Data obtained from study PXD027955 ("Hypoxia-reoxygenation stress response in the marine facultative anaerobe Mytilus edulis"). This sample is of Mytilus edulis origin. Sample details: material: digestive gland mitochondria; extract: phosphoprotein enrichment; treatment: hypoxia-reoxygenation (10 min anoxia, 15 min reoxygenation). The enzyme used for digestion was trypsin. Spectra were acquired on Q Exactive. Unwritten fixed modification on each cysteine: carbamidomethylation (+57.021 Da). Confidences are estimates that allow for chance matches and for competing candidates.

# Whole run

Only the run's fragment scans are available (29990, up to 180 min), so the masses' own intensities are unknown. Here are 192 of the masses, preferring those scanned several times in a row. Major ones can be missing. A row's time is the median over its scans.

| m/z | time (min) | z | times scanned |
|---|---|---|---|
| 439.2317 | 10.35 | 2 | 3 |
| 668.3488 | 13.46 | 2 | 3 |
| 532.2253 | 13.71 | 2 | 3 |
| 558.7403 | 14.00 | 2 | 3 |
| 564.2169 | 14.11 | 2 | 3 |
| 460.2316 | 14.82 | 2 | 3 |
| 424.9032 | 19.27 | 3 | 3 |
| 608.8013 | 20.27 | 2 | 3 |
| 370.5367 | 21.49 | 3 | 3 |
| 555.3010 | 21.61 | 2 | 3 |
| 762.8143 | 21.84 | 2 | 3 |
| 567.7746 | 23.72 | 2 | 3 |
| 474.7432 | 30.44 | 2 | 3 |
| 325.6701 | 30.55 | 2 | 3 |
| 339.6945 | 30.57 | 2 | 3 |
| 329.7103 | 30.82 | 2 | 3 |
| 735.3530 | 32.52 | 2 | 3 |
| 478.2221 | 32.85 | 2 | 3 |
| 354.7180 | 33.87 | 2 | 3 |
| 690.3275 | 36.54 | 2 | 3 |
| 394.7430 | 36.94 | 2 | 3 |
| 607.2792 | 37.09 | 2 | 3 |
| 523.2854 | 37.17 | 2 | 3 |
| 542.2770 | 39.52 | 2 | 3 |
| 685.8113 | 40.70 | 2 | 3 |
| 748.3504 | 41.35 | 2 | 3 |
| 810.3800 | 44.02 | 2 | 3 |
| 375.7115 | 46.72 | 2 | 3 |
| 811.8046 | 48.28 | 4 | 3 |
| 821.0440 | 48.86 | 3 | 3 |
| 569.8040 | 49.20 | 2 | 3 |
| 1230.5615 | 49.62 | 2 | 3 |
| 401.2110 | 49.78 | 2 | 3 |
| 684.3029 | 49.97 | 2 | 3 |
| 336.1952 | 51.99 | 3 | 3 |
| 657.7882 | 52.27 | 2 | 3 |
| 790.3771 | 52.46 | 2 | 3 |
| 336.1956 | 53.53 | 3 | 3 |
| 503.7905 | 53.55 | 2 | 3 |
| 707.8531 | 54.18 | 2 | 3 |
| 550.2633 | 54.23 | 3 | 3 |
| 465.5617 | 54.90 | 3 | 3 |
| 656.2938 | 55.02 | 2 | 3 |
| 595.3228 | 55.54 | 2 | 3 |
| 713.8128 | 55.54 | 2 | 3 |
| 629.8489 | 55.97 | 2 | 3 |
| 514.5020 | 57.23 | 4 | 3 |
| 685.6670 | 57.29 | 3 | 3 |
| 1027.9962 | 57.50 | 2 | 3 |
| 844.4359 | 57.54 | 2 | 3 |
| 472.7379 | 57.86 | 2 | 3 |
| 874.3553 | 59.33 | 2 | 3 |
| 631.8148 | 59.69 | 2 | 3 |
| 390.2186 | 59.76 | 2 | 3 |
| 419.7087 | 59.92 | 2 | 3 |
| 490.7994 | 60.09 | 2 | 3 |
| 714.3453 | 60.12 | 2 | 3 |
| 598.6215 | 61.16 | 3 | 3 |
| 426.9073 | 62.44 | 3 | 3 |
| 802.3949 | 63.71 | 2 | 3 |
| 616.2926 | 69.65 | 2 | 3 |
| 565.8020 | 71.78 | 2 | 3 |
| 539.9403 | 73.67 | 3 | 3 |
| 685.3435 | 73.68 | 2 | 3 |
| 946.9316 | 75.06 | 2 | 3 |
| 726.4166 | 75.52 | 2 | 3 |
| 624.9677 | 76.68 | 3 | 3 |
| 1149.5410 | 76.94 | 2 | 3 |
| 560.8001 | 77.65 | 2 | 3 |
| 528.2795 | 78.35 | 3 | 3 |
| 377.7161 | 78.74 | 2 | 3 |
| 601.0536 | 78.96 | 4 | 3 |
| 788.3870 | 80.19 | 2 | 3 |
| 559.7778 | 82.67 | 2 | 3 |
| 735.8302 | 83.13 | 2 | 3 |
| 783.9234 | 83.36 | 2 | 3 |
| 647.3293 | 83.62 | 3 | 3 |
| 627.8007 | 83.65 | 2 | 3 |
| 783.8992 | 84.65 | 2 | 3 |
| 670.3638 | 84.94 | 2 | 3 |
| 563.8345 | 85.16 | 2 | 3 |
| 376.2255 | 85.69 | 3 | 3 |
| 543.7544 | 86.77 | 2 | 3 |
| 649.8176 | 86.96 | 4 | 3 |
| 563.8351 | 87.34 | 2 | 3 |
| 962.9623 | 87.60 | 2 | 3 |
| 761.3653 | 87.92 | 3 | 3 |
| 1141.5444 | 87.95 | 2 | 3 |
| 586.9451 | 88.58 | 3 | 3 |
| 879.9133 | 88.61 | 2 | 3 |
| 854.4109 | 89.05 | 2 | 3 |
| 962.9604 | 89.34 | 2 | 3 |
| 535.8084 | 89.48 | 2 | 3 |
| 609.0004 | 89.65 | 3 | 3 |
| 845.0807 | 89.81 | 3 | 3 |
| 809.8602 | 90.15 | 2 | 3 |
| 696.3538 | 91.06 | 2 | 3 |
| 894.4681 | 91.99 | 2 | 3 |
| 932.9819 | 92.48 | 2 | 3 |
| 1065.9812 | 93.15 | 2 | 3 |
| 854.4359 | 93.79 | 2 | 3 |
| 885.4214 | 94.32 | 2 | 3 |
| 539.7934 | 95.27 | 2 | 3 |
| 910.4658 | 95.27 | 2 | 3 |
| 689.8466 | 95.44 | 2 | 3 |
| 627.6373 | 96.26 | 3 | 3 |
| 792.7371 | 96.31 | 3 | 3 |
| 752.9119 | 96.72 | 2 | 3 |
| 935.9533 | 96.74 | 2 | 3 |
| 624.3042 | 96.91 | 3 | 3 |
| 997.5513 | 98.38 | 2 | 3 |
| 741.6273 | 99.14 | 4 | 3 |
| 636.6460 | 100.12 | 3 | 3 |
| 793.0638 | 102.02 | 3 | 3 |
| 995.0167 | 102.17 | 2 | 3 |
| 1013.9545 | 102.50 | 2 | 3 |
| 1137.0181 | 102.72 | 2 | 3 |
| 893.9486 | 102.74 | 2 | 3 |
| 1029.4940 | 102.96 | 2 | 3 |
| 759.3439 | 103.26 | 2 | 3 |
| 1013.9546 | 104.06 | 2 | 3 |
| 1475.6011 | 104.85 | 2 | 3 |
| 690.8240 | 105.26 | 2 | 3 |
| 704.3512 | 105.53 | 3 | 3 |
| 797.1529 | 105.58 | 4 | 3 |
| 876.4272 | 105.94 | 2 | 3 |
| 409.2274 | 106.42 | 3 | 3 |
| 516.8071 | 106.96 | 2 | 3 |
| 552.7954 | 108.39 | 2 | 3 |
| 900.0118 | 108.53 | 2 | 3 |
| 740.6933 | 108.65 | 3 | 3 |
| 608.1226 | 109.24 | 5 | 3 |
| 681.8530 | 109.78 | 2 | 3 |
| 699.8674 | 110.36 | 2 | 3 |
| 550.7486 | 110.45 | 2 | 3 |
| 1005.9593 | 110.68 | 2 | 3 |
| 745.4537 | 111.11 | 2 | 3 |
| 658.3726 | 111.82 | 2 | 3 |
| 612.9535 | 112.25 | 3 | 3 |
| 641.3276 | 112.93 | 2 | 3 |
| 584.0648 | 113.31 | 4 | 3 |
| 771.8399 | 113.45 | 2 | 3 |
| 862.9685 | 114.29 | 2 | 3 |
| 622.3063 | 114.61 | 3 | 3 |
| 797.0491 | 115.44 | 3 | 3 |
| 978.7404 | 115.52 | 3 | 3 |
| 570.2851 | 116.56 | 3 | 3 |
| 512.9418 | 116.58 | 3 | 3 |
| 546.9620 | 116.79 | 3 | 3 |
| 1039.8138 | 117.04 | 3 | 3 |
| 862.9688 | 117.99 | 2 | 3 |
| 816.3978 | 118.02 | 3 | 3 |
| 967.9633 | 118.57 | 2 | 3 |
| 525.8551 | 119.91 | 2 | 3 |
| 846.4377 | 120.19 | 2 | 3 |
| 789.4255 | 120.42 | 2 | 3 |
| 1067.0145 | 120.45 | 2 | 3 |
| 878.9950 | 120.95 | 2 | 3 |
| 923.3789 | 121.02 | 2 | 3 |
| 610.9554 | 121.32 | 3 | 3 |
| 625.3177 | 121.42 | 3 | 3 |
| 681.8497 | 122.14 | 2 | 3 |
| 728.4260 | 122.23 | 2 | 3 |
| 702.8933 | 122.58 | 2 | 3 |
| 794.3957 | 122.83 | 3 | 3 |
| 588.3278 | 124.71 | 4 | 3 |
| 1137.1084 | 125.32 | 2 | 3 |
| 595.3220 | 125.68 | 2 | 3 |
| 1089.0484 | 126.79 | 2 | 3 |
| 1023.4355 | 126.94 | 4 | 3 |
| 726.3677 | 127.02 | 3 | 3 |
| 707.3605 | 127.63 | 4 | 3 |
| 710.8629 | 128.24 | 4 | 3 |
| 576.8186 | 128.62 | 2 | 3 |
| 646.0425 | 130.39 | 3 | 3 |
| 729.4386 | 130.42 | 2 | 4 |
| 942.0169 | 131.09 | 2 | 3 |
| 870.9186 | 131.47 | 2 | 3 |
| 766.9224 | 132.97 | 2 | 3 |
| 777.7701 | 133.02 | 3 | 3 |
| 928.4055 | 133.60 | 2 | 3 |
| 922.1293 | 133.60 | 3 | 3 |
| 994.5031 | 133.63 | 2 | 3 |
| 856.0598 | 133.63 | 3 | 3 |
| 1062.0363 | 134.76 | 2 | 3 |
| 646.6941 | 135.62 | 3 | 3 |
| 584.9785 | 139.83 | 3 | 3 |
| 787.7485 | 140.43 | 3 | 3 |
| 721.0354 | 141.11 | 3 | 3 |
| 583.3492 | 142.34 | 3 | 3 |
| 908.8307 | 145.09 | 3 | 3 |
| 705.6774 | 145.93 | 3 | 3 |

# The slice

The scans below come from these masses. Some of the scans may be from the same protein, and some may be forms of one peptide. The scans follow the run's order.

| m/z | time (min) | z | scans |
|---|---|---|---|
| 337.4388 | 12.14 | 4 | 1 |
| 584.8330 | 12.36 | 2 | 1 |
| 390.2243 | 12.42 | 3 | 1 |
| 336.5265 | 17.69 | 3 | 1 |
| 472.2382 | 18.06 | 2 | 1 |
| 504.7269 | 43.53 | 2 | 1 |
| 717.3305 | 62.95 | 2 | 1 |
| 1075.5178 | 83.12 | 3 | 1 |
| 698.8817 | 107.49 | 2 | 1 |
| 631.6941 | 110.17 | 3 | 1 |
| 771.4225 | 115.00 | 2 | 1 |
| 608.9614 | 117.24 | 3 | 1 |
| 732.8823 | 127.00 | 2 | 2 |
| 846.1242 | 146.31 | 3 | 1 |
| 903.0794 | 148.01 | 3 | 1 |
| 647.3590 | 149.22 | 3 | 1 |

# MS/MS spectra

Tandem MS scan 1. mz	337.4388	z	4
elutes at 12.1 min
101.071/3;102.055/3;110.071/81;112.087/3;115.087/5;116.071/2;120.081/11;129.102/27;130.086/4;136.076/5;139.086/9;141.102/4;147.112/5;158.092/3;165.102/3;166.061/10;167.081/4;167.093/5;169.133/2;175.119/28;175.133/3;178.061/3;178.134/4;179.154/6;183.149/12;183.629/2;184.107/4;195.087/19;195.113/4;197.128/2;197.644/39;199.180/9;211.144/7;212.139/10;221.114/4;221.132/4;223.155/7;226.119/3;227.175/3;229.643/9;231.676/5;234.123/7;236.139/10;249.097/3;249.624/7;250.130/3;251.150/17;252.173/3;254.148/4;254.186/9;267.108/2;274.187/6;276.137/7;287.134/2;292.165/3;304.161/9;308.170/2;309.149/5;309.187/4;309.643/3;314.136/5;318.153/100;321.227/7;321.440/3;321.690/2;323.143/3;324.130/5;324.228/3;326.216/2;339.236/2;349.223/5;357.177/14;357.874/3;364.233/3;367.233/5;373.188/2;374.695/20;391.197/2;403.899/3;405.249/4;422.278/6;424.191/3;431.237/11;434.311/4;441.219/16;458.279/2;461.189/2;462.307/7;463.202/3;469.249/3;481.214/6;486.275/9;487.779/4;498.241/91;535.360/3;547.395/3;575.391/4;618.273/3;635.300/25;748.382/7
Fragment matches: 175.119 y(1) +R, 304.161 y(2) +E, 441.219 y(3) +H, 221.114 y(3)++, 498.241 y(4) +G, 249.624 y(4)++, 635.300 y(5) +H, 318.153 y(5)++, 748.382 y(6) +L, 374.695 y(6)++, 250.130 y(6)+++, 431.237 y(7)++ +L, 487.779 y(8)++ +I, 357.874 y(9)+++ +P, 276.137 b(2) +M(+15.99)K, 373.188 b(3) +P, 486.275 b(4) +I, 158.092 y(1)-NH3, 287.134 y(2)-NH3, 424.191 y(3)-NH3, 481.214 y(4)-NH3, 618.273 y(5)-NH3, 309.149 y(5)-H2O++, 309.643 y(5)-NH3++, 212.139 b(2)-CH4SO, 422.278 b(4)-CH4SO, 469.249 b(4)-NH3, 535.360 b(5)-CH4SO, 458.279 a(4), 321.440 precursor-CH4SO++++, 167.093 int(HG-CO), 183.149 int(PI-CO), 195.087 int(HG), 199.180 int(IL-CO), 211.144 int(PI), 223.155 int(LH-CO), 227.175 int(IL), 249.097 int(HE-H2O), 251.150 int(LH), 267.108 int(HE), 308.170 int(LHG), 324.130 int(GHE), 324.228 int(PIL), 339.236 int(KPI), 364.233 int(LLH), 461.189 int(HGHE), 102.055 immonium E, 110.071 immonium H, 112.087 immonium R-NH3, 321.690 precursor-CH4SO++++ M+1
Best match: M(+15.99)KPILLHGHER (confident, 99%)

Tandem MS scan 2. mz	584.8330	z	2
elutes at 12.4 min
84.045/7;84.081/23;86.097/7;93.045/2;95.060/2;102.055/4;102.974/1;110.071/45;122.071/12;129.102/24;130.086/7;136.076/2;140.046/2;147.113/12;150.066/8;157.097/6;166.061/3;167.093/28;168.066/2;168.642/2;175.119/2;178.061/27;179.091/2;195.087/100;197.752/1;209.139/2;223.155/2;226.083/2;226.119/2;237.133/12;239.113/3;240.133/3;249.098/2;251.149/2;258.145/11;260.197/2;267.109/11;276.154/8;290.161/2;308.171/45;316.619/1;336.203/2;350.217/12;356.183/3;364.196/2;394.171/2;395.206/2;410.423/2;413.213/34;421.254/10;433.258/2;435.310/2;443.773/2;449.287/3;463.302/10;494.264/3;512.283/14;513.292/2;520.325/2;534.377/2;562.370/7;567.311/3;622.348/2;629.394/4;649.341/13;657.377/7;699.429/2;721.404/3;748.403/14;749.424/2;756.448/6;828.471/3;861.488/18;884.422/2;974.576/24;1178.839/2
Fragment matches: 147.113 y(1) +K, 276.154 y(2) +E, 413.213 y(3) +H, 512.283 y(4) +V, 649.341 y(5) +H, 748.403 y(6) +V, 861.488 y(7) +L, 974.576 y(8) +L, 195.087 b(2) +GH, 308.171 b(3) +L, 421.254 b(4) +L, 520.325 b(5) +V, 657.377 b(6) +H, 756.448 b(7) +V, 129.102 y(1)-H2O, 130.086 y(1)-NH3, 258.145 y(2)-H2O, 395.206 y(3)-H2O, 290.161 b(3)-H2O, 167.093 a(2), 209.139 int(VH-CO), 223.155 int(HL-CO), 237.133 int(VH), 239.113 int(HE-CO), 249.098 int(HE-H2O), 251.149 int(HL), 267.109 int(HE), 336.203 int(VHV), 350.217 int(LVH), 449.287 int(LVHV), 463.302 int(HLLV), 84.045 immonium E-H2O, 84.081 immonium K-NH3, 86.097 immonium L/I, 102.055 immonium E, 110.071 immonium H
Best match: GHLLVHVHEK (confident, 99%)

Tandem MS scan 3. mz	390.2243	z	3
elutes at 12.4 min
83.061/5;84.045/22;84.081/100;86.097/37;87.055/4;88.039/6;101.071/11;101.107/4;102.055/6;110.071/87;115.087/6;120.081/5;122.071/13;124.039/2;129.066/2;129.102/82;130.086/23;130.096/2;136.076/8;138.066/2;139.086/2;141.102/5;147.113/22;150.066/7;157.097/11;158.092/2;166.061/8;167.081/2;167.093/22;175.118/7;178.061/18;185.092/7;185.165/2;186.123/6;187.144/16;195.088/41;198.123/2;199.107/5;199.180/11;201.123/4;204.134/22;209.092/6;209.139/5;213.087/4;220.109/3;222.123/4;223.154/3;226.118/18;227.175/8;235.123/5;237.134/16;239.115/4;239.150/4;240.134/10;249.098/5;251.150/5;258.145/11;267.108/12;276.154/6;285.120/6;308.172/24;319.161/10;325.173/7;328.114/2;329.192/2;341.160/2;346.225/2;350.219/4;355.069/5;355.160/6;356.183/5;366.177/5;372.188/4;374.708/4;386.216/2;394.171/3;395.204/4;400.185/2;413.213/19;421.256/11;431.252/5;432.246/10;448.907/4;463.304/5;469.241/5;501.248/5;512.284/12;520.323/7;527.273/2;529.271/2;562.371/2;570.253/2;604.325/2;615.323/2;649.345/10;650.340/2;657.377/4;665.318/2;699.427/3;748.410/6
Same neutral mass as scan 2, at another charge and at about the same time. The peaks in common include that scan's b(5), b(6), y(1), y(2), y(3), y(4), y(5) and y(6).
Fragment matches: 147.113 y(1) +K, 276.154 y(2) +E, 413.213 y(3) +H, 512.284 y(4) +V, 649.345 y(5) +H, 325.173 y(5)++, 748.410 y(6) +V, 374.708 y(6)++, 431.252 y(7)++ +L, 195.088 b(2) +GH, 308.172 b(3) +L, 421.256 b(4) +L, 520.323 b(5) +V, 657.377 b(6) +H, 329.192 b(6)++, 129.102 y(1)-H2O, 130.086 y(1)-NH3, 258.145 y(2)-H2O, 395.204 y(3)-H2O, 167.093 a(2), 350.219 int(LVH), 366.177 int(VHE), 463.304 int(HLLV), 84.045 immonium E-H2O, 84.081 immonium K-NH3, 86.097 immonium L/I, 101.107 immonium K, 102.055 immonium E, 110.071 immonium H
Best match: GHLLVHVHEK (confident, 99%)

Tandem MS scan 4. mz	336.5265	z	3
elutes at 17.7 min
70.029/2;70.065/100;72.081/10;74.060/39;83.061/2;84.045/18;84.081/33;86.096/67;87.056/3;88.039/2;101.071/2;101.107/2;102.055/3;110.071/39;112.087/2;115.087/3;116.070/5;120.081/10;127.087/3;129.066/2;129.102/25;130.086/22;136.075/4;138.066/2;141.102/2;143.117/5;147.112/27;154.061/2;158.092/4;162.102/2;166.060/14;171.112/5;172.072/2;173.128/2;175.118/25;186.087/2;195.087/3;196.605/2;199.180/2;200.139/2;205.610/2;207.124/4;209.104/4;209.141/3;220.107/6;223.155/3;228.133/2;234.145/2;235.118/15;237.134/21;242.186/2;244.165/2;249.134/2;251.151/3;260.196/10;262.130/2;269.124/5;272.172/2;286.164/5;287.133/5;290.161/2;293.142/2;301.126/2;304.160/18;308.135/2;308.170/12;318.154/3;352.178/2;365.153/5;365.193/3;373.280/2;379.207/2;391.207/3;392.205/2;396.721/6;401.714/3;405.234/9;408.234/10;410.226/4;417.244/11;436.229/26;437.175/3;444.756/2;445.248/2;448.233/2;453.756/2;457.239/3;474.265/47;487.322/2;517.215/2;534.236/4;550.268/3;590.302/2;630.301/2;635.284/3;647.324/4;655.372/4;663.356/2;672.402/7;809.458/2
Fragment matches: 147.112 y(1) +K, 74.060 y(1)++, 260.196 y(2) +L, 373.280 y(3) +L, 487.322 y(4) +N, 244.165 y(4)++, 672.402 y(6) +GQ, 809.458 y(7) +H, 405.234 y(7)++, 453.756 y(8)++ +P, 635.284 b(6), 129.102 y(1)-H2O, 130.086 y(1)-NH3, 242.186 y(2)-H2O, 655.372 y(6)-NH3, 396.721 y(7)-NH3++, 445.248 y(8)-NH3++, 171.112 a(2), 308.170 a(3), 158.092 int(GQ-CO), 186.087 int(GQ), 195.087 int(HG), 200.139 int(NL-CO), 207.124 int(PH-CO), 228.133 int(NL), 235.118 int(PH), 534.236 int(PHGQN), 647.324 int(PHGQNL), 70.065 immonium P, 84.045 immonium Q-NH3, 84.081 immonium K-NH3, 86.096 immonium L/I, 87.056 immonium N, 101.071 immonium Q, 101.107 immonium K, 110.071 immonium H
Best match: TPHGQNLLK (confident, 99%)

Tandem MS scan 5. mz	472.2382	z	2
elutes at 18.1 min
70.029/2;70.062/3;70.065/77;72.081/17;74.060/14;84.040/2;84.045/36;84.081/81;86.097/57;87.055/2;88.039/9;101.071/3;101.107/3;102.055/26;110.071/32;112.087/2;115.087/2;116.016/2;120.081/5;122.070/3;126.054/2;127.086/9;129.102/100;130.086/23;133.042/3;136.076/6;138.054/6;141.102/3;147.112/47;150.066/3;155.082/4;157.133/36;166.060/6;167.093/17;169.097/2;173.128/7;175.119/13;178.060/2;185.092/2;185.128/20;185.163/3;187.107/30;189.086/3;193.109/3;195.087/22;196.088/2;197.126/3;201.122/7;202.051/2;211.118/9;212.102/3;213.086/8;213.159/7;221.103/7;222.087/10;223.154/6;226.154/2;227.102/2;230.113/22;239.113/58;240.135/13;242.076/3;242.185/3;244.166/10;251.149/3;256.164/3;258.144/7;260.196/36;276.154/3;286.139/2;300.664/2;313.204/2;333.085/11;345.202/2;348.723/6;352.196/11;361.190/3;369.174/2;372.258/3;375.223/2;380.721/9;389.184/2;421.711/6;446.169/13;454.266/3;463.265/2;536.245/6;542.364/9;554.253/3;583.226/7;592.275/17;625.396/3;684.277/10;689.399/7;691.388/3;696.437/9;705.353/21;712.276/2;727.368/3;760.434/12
Fragment matches: 147.112 y(1) +K, 260.196 y(2) +I, 375.223 y(3) +D, 592.275 y(5) +GC, 705.353 y(6) +I, 421.711 y(7)++ +H, 239.113 b(2) +TH, 352.196 b(3) +I, 684.277 b(6) +GCD, 129.102 y(1)-H2O, 130.086 y(1)-NH3, 242.185 y(2)-H2O, 221.103 b(2)-H2O, 74.060 a(1), 211.118 a(2), 333.085 int(GCD), 446.169 int(IGCD), 84.081 immonium K-NH3, 86.097 immonium L/I, 88.039 immonium D, 101.107 immonium K, 110.071 immonium H, 133.042 immonium C(cam)
Best match: THIGCDIK (confident, 99%)

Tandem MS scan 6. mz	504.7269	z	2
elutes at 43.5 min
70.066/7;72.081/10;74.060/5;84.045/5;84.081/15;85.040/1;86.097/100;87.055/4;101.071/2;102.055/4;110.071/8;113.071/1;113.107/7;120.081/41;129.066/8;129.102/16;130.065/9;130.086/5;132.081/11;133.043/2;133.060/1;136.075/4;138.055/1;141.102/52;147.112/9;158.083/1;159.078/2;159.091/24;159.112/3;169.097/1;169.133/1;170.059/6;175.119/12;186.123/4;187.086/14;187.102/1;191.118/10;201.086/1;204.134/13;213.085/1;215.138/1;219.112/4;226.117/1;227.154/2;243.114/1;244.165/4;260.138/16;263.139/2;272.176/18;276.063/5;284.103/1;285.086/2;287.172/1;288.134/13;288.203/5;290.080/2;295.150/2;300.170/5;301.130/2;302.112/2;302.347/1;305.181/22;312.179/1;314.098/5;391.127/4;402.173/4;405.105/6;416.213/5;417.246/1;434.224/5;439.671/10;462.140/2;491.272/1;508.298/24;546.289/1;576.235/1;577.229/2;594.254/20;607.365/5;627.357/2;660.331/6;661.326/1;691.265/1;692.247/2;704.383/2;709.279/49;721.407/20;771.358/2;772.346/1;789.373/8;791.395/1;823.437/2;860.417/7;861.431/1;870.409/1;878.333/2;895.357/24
Fragment matches: 147.112 y(1) +K, 204.134 y(2) +G, 305.181 y(3) +T, 434.224 y(4) +E, 594.254 y(5) +C, 709.279 y(6) +D, 895.357 y(7) +W, 300.170 b(2) +IW, 129.102 y(1)-H2O, 130.086 y(1)-NH3, 186.123 y(2)-H2O, 287.172 y(3)-H2O, 416.213 y(4)-H2O, 577.229 y(5)-NH3, 691.265 y(6)-H2O, 692.247 y(6)-NH3, 878.333 y(7)-NH3, 439.671 y(7)-NH3++, 272.176 a(2), 159.078 int(TG), 276.063 int(DC), 290.080 int(CE), 302.112 int(WD), 391.127 int(CET), 405.105 int(DCE), 462.140 int(WDC), 74.060 immonium T, 84.045 immonium E-H2O, 84.081 immonium K-NH3, 86.097 immonium L/I, 102.055 immonium E, 133.043 immonium C(cam), 159.091 immonium W
Best match: IWDCETGK (confident, 99%)

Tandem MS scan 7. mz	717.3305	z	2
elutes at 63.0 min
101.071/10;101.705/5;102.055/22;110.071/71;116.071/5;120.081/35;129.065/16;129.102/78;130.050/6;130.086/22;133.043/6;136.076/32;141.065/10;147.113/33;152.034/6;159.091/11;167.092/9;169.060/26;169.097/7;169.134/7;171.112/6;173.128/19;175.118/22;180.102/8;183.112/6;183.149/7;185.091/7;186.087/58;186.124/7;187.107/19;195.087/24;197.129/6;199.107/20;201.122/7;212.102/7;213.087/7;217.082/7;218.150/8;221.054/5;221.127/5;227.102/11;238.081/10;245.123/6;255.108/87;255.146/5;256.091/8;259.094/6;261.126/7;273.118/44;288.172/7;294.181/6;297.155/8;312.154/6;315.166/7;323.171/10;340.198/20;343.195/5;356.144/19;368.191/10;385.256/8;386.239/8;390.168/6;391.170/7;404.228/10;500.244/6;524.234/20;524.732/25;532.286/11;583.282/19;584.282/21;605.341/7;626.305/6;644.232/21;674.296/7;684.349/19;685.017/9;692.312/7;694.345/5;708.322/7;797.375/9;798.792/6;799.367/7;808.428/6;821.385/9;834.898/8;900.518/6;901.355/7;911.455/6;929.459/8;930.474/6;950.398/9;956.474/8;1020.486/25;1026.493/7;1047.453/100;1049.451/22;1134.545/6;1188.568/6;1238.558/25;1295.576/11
Fragment matches: 147.113 y(1) +K, 218.150 y(2) +A, 404.228 y(3) +W, 532.286 y(5) +GA, 692.312 y(6) +C, 950.398 y(8) +EE, 1047.453 y(9) +P, 524.234 y(9)++, 186.087 b(2) +GQ, 273.118 b(3) +S, 129.102 y(1)-H2O, 130.086 y(1)-NH3, 201.122 y(2)-NH3, 169.060 b(2)-NH3, 255.108 b(3)-H2O, 256.091 b(3)-NH3, 368.191 b(4)-H2O, 245.123 a(3), 708.322 precursor-NH3++, 356.144 int(PEE), 644.232 int(PEECGA), 101.071 immonium Q, 102.055 immonium E, 133.043 immonium C(cam), 159.091 immonium W, 524.732 y(9)++ M+1
Best match: GQSLPEECGAWAK selected as M+1 (confident, 99%)

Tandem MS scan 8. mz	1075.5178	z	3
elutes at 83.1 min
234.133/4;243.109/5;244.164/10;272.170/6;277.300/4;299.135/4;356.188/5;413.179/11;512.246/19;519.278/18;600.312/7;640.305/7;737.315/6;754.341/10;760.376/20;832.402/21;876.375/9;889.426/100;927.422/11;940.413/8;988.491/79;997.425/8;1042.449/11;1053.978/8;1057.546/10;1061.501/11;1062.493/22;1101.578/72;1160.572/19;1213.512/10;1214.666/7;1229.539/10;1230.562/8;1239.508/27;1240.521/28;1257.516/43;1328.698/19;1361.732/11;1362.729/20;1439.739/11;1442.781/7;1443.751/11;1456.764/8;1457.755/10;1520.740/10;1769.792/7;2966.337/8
Fragment matches: 244.164 y(2) +PK, 519.278 y(5) +SST, 832.402 y(8) +PTD, 889.426 y(9) +G, 988.491 y(10) +V, 1101.578 y(11) +I, 1214.666 y(12) +I, 1328.698 y(13) +N, 1456.764 y(14) +Q, 600.312 b(5), 927.422 b(8) +PDD, 1042.449 b(9) +D, 1257.516 b(11) +NT, 1062.493 b(19)++, 1439.739 y(14)-NH3, 2966.337 y(28)-NH3, 1239.508 b(11)-H2O, 1240.521 b(11)-NH3, 876.375 b(16)-NH3++, 940.413 b(17)-NH3++, 997.425 b(18)-NH3++, 1053.978 b(19)-NH3++, 1229.539 a(11), 243.109 int(QN), 299.135 int(PSN), 413.179 int(PSNN), 512.246 int(PSNNV), 640.305 int(PSNNVQ), 1457.755 y(14) M+1
Best match: QIRDSPDDDNTPSNNVQNIIVGPTDSSTPK (probable, 90%)

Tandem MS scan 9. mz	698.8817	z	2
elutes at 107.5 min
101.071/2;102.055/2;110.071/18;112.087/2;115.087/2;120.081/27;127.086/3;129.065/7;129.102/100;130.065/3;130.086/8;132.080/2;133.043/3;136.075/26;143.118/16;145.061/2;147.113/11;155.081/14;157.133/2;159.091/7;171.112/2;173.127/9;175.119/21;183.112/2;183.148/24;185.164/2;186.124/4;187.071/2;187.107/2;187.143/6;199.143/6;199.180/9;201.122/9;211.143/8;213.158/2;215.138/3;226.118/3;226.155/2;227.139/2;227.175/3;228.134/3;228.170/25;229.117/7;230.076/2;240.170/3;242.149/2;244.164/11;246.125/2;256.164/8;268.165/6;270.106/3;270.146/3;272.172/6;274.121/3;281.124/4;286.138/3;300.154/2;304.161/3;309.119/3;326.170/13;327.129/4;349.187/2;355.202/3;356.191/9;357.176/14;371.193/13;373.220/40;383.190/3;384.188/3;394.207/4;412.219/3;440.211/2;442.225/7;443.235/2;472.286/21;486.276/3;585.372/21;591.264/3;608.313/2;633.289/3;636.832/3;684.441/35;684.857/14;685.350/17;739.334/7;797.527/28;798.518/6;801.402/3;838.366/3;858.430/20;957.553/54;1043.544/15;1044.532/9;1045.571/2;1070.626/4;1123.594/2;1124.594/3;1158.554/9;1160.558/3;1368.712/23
Fragment matches: 175.119 y(1) +R, 373.220 y(3) +PT, 472.286 y(4) +V, 585.372 y(5) +L, 684.441 y(6) +V, 797.527 y(7) +L, 957.553 y(8) +C, 1070.626 y(9) +I, 230.076 b(3) +GDG, 327.129 b(4) +P, 440.211 b(5) +I, 355.202 y(3)-H2O, 356.191 y(3)-NH3, 309.119 b(4)-H2O, 145.061 a(2), 412.219 a(5), 268.165 int(GPI), 270.106 int(DGP), 383.190 int(DGPI), 486.276 int(ICLV), 112.087 immonium R-NH3, 133.043 immonium C(cam)
Best match: GDGPICLVLVPTR (confident, 99%)

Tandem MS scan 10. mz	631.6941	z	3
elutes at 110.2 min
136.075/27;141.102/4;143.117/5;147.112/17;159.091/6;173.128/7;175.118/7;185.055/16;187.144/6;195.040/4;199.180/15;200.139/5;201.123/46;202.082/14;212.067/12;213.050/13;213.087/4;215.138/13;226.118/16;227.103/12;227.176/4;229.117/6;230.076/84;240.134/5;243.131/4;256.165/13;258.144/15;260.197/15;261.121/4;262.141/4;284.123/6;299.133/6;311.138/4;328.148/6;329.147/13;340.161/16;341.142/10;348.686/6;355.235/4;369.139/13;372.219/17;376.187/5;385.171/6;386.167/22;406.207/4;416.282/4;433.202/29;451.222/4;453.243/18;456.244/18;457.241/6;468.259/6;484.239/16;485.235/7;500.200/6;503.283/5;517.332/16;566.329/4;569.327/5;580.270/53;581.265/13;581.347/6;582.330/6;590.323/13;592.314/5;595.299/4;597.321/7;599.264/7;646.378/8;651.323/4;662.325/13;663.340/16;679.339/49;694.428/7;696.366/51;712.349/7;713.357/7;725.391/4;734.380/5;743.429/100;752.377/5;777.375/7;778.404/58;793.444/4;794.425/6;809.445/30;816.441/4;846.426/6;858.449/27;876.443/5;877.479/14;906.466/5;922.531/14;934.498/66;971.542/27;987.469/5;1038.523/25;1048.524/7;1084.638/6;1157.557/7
Fragment matches: 147.112 y(1) +K, 260.197 y(2) +L, 416.282 y(4) +GV, 517.332 y(5) +T, 646.378 y(6) +E, 743.429 y(7) +P, 372.219 y(7)++, 858.449 y(8) +D, 971.542 y(9) +L, 1084.638 y(10) +L, 229.117 b(2) +DI, 582.330 b(5) +KPQ, 696.366 b(6) +N, 348.686 b(6)++, 809.445 b(7) +L, 922.531 b(8) +L, 679.339 b(6)-NH3, 201.123 a(2), 240.134 int(TGV-H2O), 258.144 int(TGV), 328.148 int(PET), 340.161 int(PQN), 385.171 int(PETG), 453.243 int(PQNL), 468.259 int(KPQN), 484.239 int(PETGV), 566.329 int(PQNLL), 597.321 int(PETGVL)
Best match: DIKPQNLLLDPETGVLK (confident, 99%)

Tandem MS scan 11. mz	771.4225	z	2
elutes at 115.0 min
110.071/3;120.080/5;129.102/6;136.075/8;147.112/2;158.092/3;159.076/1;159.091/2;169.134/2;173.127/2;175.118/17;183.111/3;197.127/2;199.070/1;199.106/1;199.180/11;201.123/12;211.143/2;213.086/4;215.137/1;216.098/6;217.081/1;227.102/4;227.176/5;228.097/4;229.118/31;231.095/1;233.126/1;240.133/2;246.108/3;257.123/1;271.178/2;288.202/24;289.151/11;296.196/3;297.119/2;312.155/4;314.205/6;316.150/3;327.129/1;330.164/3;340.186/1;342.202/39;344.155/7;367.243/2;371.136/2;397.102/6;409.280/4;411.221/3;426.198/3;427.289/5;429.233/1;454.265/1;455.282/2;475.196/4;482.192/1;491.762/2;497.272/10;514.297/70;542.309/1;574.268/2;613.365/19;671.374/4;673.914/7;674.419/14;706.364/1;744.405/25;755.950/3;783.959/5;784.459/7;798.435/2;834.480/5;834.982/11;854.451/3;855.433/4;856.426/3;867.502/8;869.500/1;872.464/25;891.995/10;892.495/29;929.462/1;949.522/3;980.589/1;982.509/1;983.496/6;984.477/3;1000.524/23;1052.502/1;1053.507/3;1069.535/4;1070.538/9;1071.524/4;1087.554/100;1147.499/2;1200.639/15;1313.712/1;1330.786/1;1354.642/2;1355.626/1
Fragment matches: 147.112 y(1) +K, 1000.524 y(9), 1087.554 y(10) +S, 1200.639 y(11) +I, 227.176 b(2) +LL, 342.202 b(3) +D, 455.282 b(4) +I, 542.309 b(5) +S, 872.464 b(8) +GCI, 129.102 y(1)-H2O, 201.123 y(2)-NH3, 983.496 y(9)-NH3, 1069.535 y(10)-H2O, 1070.538 y(10)-NH3, 706.364 y(13)-NH3++, 854.451 b(8)-H2O, 199.180 a(2), 314.205 a(3), 427.289 a(4), 316.150 int(DIS), 429.233 int(LDIS)
Best match: LLDISGCIIPQNAK (unlikely, 30%); or LLDIGSCIIPQNAK (unlikely, 20%); or something else (possible, 50%)

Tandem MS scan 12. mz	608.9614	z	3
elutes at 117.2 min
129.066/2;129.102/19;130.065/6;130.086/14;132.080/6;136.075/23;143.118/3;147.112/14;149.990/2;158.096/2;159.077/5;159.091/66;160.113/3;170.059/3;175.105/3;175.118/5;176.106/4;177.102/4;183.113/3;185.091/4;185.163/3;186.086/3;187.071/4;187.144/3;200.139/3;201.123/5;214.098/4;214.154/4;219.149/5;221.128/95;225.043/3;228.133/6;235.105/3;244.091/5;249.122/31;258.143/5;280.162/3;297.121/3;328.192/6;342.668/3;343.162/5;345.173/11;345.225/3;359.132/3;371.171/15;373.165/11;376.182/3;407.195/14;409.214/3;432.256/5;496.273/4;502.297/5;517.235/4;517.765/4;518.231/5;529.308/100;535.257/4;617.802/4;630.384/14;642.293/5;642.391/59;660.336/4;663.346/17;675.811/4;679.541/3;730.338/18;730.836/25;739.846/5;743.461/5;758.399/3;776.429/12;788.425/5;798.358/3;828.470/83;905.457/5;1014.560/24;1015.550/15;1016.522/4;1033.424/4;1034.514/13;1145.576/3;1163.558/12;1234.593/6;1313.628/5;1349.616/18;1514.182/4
Fragment matches: 147.112 y(1) +K, 407.195 y(3) +ME, 535.257 y(4) +Q, 663.346 y(5) +K, 776.429 y(6) +I, 1034.514 y(8) +EE, 517.765 y(8)++, 1163.558 y(9) +E, 1234.593 y(10) +A, 617.802 y(10)++, 1349.616 y(11) +D, 249.122 b(2) +TF, 129.102 y(1)-H2O, 130.086 y(1)-NH3, 258.143 y(2)-H2O, 518.231 y(4)-NH3, 730.338 y(12)-H2O++, 730.836 y(12)-NH3++, 221.128 a(2), 343.162 int(VQD)
Best match: TFVQDAEEEIKQMEK (confident, 99%)

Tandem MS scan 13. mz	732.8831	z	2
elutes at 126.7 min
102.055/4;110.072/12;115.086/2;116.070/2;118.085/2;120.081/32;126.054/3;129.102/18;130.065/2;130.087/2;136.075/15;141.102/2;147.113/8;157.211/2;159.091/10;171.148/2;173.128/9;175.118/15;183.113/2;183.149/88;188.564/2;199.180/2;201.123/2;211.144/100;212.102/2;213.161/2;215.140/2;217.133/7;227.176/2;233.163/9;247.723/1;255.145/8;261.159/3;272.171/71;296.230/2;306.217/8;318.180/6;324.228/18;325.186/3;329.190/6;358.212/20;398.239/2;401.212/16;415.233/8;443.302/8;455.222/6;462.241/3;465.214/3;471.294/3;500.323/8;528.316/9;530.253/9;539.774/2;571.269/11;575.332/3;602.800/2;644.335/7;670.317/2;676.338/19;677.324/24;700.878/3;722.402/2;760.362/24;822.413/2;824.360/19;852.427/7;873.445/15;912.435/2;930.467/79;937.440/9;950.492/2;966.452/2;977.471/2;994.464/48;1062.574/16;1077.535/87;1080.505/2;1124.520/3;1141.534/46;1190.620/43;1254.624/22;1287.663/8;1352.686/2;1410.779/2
Fragment matches: 175.118 y(1) +R, 272.171 y(2) +P, 401.212 y(3) +E, 530.253 y(4) +E, 677.324 y(5) +F, 824.360 y(6) +M(+15.99), 937.440 y(7) +L, 994.464 y(8) +G, 1141.534 y(9) +F, 571.269 y(9)++, 1254.624 y(10) +L, 676.338 y(11)++ +P, 211.144 b(2) +LP, 324.228 b(3) +L, 471.294 b(4) +F, 528.316 b(5) +G, 255.145 y(2)-NH3, 760.362 y(6)-CH4SO, 873.445 y(7)-CH4SO, 930.467 y(8)-CH4SO, 1077.535 y(9)-CH4SO, 1190.620 y(10)-CH4SO, 1287.663 y(11)-CH4SO, 644.335 y(11)-CH4SO++, 306.217 b(3)-H2O, 183.149 a(2), 296.230 a(3), 443.302 a(4), 500.323 a(5), 700.878 precursor-CH4SO++, 233.163 int(LF-CO), 261.159 int(LF), 318.180 int(LFG), 358.212 int(PLF), 415.233 int(PLFG), 465.214 int(FGLM(+15.99)), 102.055 immonium E, 120.081 immonium F
Best match: LPLFGLM(+15.99)FEEPR (confident, 99%)

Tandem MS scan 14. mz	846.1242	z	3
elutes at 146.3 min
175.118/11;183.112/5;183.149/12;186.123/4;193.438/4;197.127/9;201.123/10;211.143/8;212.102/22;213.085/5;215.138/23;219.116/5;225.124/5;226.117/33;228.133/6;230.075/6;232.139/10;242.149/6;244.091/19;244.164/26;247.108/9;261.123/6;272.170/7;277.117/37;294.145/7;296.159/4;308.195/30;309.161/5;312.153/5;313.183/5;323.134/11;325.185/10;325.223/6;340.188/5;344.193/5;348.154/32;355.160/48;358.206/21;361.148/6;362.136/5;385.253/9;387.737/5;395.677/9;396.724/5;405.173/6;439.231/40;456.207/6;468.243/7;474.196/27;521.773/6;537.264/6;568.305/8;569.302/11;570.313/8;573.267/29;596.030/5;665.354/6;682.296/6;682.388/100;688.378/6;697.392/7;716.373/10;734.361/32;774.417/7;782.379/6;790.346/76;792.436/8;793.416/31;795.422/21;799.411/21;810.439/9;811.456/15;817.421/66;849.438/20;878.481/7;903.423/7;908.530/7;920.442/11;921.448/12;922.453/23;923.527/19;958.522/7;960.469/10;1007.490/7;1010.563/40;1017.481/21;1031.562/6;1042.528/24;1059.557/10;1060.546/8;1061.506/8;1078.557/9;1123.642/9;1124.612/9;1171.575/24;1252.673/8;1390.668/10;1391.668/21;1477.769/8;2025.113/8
Fragment matches: 244.164 y(2) +PK, 358.206 y(3) +N, 682.388 y(6) +PNL, 810.439 y(7) +Q, 923.527 y(8) +I, 1010.563 y(9) +S, 1123.642 y(10) +L, 1252.673 y(11) +E, 340.188 b(3) +ELP, 697.392 b(6) +PLF, 1059.557 b(9) +NFT, 568.305 y(5)-NH3, 665.354 y(6)-NH3, 225.124 b(2)-H2O, 793.416 b(7)-H2O, 1042.528 b(9)-NH3, 215.138 a(2), 308.195 int(LPP), 325.185 int(PNL), 355.160 int(PQE), 439.231 int(PNLN), 456.207 int(TPQE), 468.243 int(PQEL), 716.373 int(PPLFNF)
Best match: ELPPLFNFTPQELSIQPNLNPK (confident, 98%)

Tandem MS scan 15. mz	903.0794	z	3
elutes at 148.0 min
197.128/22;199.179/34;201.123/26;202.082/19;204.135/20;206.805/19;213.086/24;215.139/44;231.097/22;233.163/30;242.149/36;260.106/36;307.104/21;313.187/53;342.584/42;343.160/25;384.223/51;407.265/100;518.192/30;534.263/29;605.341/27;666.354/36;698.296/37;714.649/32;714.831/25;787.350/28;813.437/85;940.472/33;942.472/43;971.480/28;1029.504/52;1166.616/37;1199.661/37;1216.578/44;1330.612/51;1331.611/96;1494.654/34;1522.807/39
Fragment matches: 407.265 y(3) +FLK, 204.135 y(3)++, 666.354 y(5) +CV, 813.437 y(6) +F, 942.472 y(7) +E, 1029.504 y(8) +S, 1330.612 y(10) +DW, 313.187 b(3) +ALQ, 384.223 b(4) +A, 1331.611 y(10) M+1
Best match: ALQALDM(+15.99)DSDNSVDWSEFCVFLK selected as M+1 (probable, 85%); or something else (unlikely, 15%)

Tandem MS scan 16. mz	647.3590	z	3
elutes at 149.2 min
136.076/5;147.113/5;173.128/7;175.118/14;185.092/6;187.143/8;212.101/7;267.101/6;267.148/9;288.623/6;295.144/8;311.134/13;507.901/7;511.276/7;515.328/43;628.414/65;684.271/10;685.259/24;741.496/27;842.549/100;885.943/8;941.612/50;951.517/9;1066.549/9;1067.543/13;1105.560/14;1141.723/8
Fragment matches: 175.118 y(1) +R, 515.328 y(4) +NLI, 628.414 y(5) +L, 741.496 y(6) +I, 842.549 y(7) +T, 941.612 y(8) +V, 1141.723 y(10) +SI, 311.134 b(4)-H2O, 684.271 b(8)-H2O, 685.259 b(8)-NH3, 185.092 int(PS)
Best match: EGAAMGNAPSIVTILNLIR (probable, 90%)

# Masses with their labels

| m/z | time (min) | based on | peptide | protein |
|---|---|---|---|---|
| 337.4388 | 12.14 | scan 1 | M(+15.99)KPILLHGHER | Eukaryotic translation initiation factor 3 subunit I (A0A8S3RJH3) |
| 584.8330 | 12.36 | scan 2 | GHLLVHVHEK | EF-hand domain-containing protein (A0A8S3UAI9) |
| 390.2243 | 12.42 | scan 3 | GHLLVHVHEK | EF-hand domain-containing protein (A0A8S3UAI9) |
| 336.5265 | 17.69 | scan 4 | TPHGQNLLK | EF-hand domain-containing protein (A0A8S3UAI9) |
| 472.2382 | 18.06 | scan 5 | THIGCDIK | Inverted formin-2 (A0A8S3QS70) |
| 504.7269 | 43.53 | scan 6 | IWDCETGK | Eukaryotic translation initiation factor 3 subunit I (A0A8S3RJH3) |
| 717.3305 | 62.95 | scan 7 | GQSLPEECGAWAK selected as M+1 | a variant or close relative of EF-hand domain-containing protein (A0A8S3UAI9) |
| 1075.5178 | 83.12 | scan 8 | QIRDSPDDDNTPSNNVQNIIVGPTDSSTPK | RAB11A (A0A8S3TE39) |
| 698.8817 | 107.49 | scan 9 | GDGPICLVLVPTR | RNA helicase (A0A8S3SL76) |
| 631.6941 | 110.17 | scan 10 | DIKPQNLLLDPETGVLK | Protein kinase domain-containing protein (A0A8S3U2D8) |
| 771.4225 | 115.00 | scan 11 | LLDISGCIIPQNAK (only a guess) | - |
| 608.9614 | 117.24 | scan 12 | TFVQDAEEEIKQMEK | Inverted formin-2 (A0A8S3QS70) |
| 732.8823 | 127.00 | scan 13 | LPLFGLM(+15.99)FEEPR | EF-hand domain-containing protein (A0A8S3UAI9) |
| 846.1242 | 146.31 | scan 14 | ELPPLFNFTPQELSIQPNLNPK | Protein kinase domain-containing protein (A0A8S3U2D8) |
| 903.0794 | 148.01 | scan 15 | ALQALDM(+15.99)DSDNSVDWSEFCVFLK selected as M+1 | a variant or close relative of EF-hand domain-containing protein (A0A8S3UAI9) |
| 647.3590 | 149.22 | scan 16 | EGAAMGNAPSIVTILNLIR | EF-hand domain-containing protein (A0A8S3UAI9) |

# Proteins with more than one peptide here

- Scans 1 and 6: 2 peptides of Eukaryotic translation initiation factor 3 subunit I (MEDL_20855, A0A8S3RJH3). These scans cover residues 1-11 and 78-85 of its 320 residues.
- Scans 2, 3, 4, 7, 13, 15 and 16: 6 peptides of EF-hand domain-containing protein (MEDL_53384, A0A8S3UAI9) or of its close relatives.
- Scans 5 and 12: 2 peptides of Inverted formin-2 (MEDL_12791, A0A8S3QS70). These scans cover residues 342-349 and 949-963 of its 974 residues.
- Scans 10 and 14: 2 peptides of Protein kinase domain-containing protein (MEDL_52492, A0A8S3U2D8). These scans cover residues 72-88 and 246-267 of its 304 residues.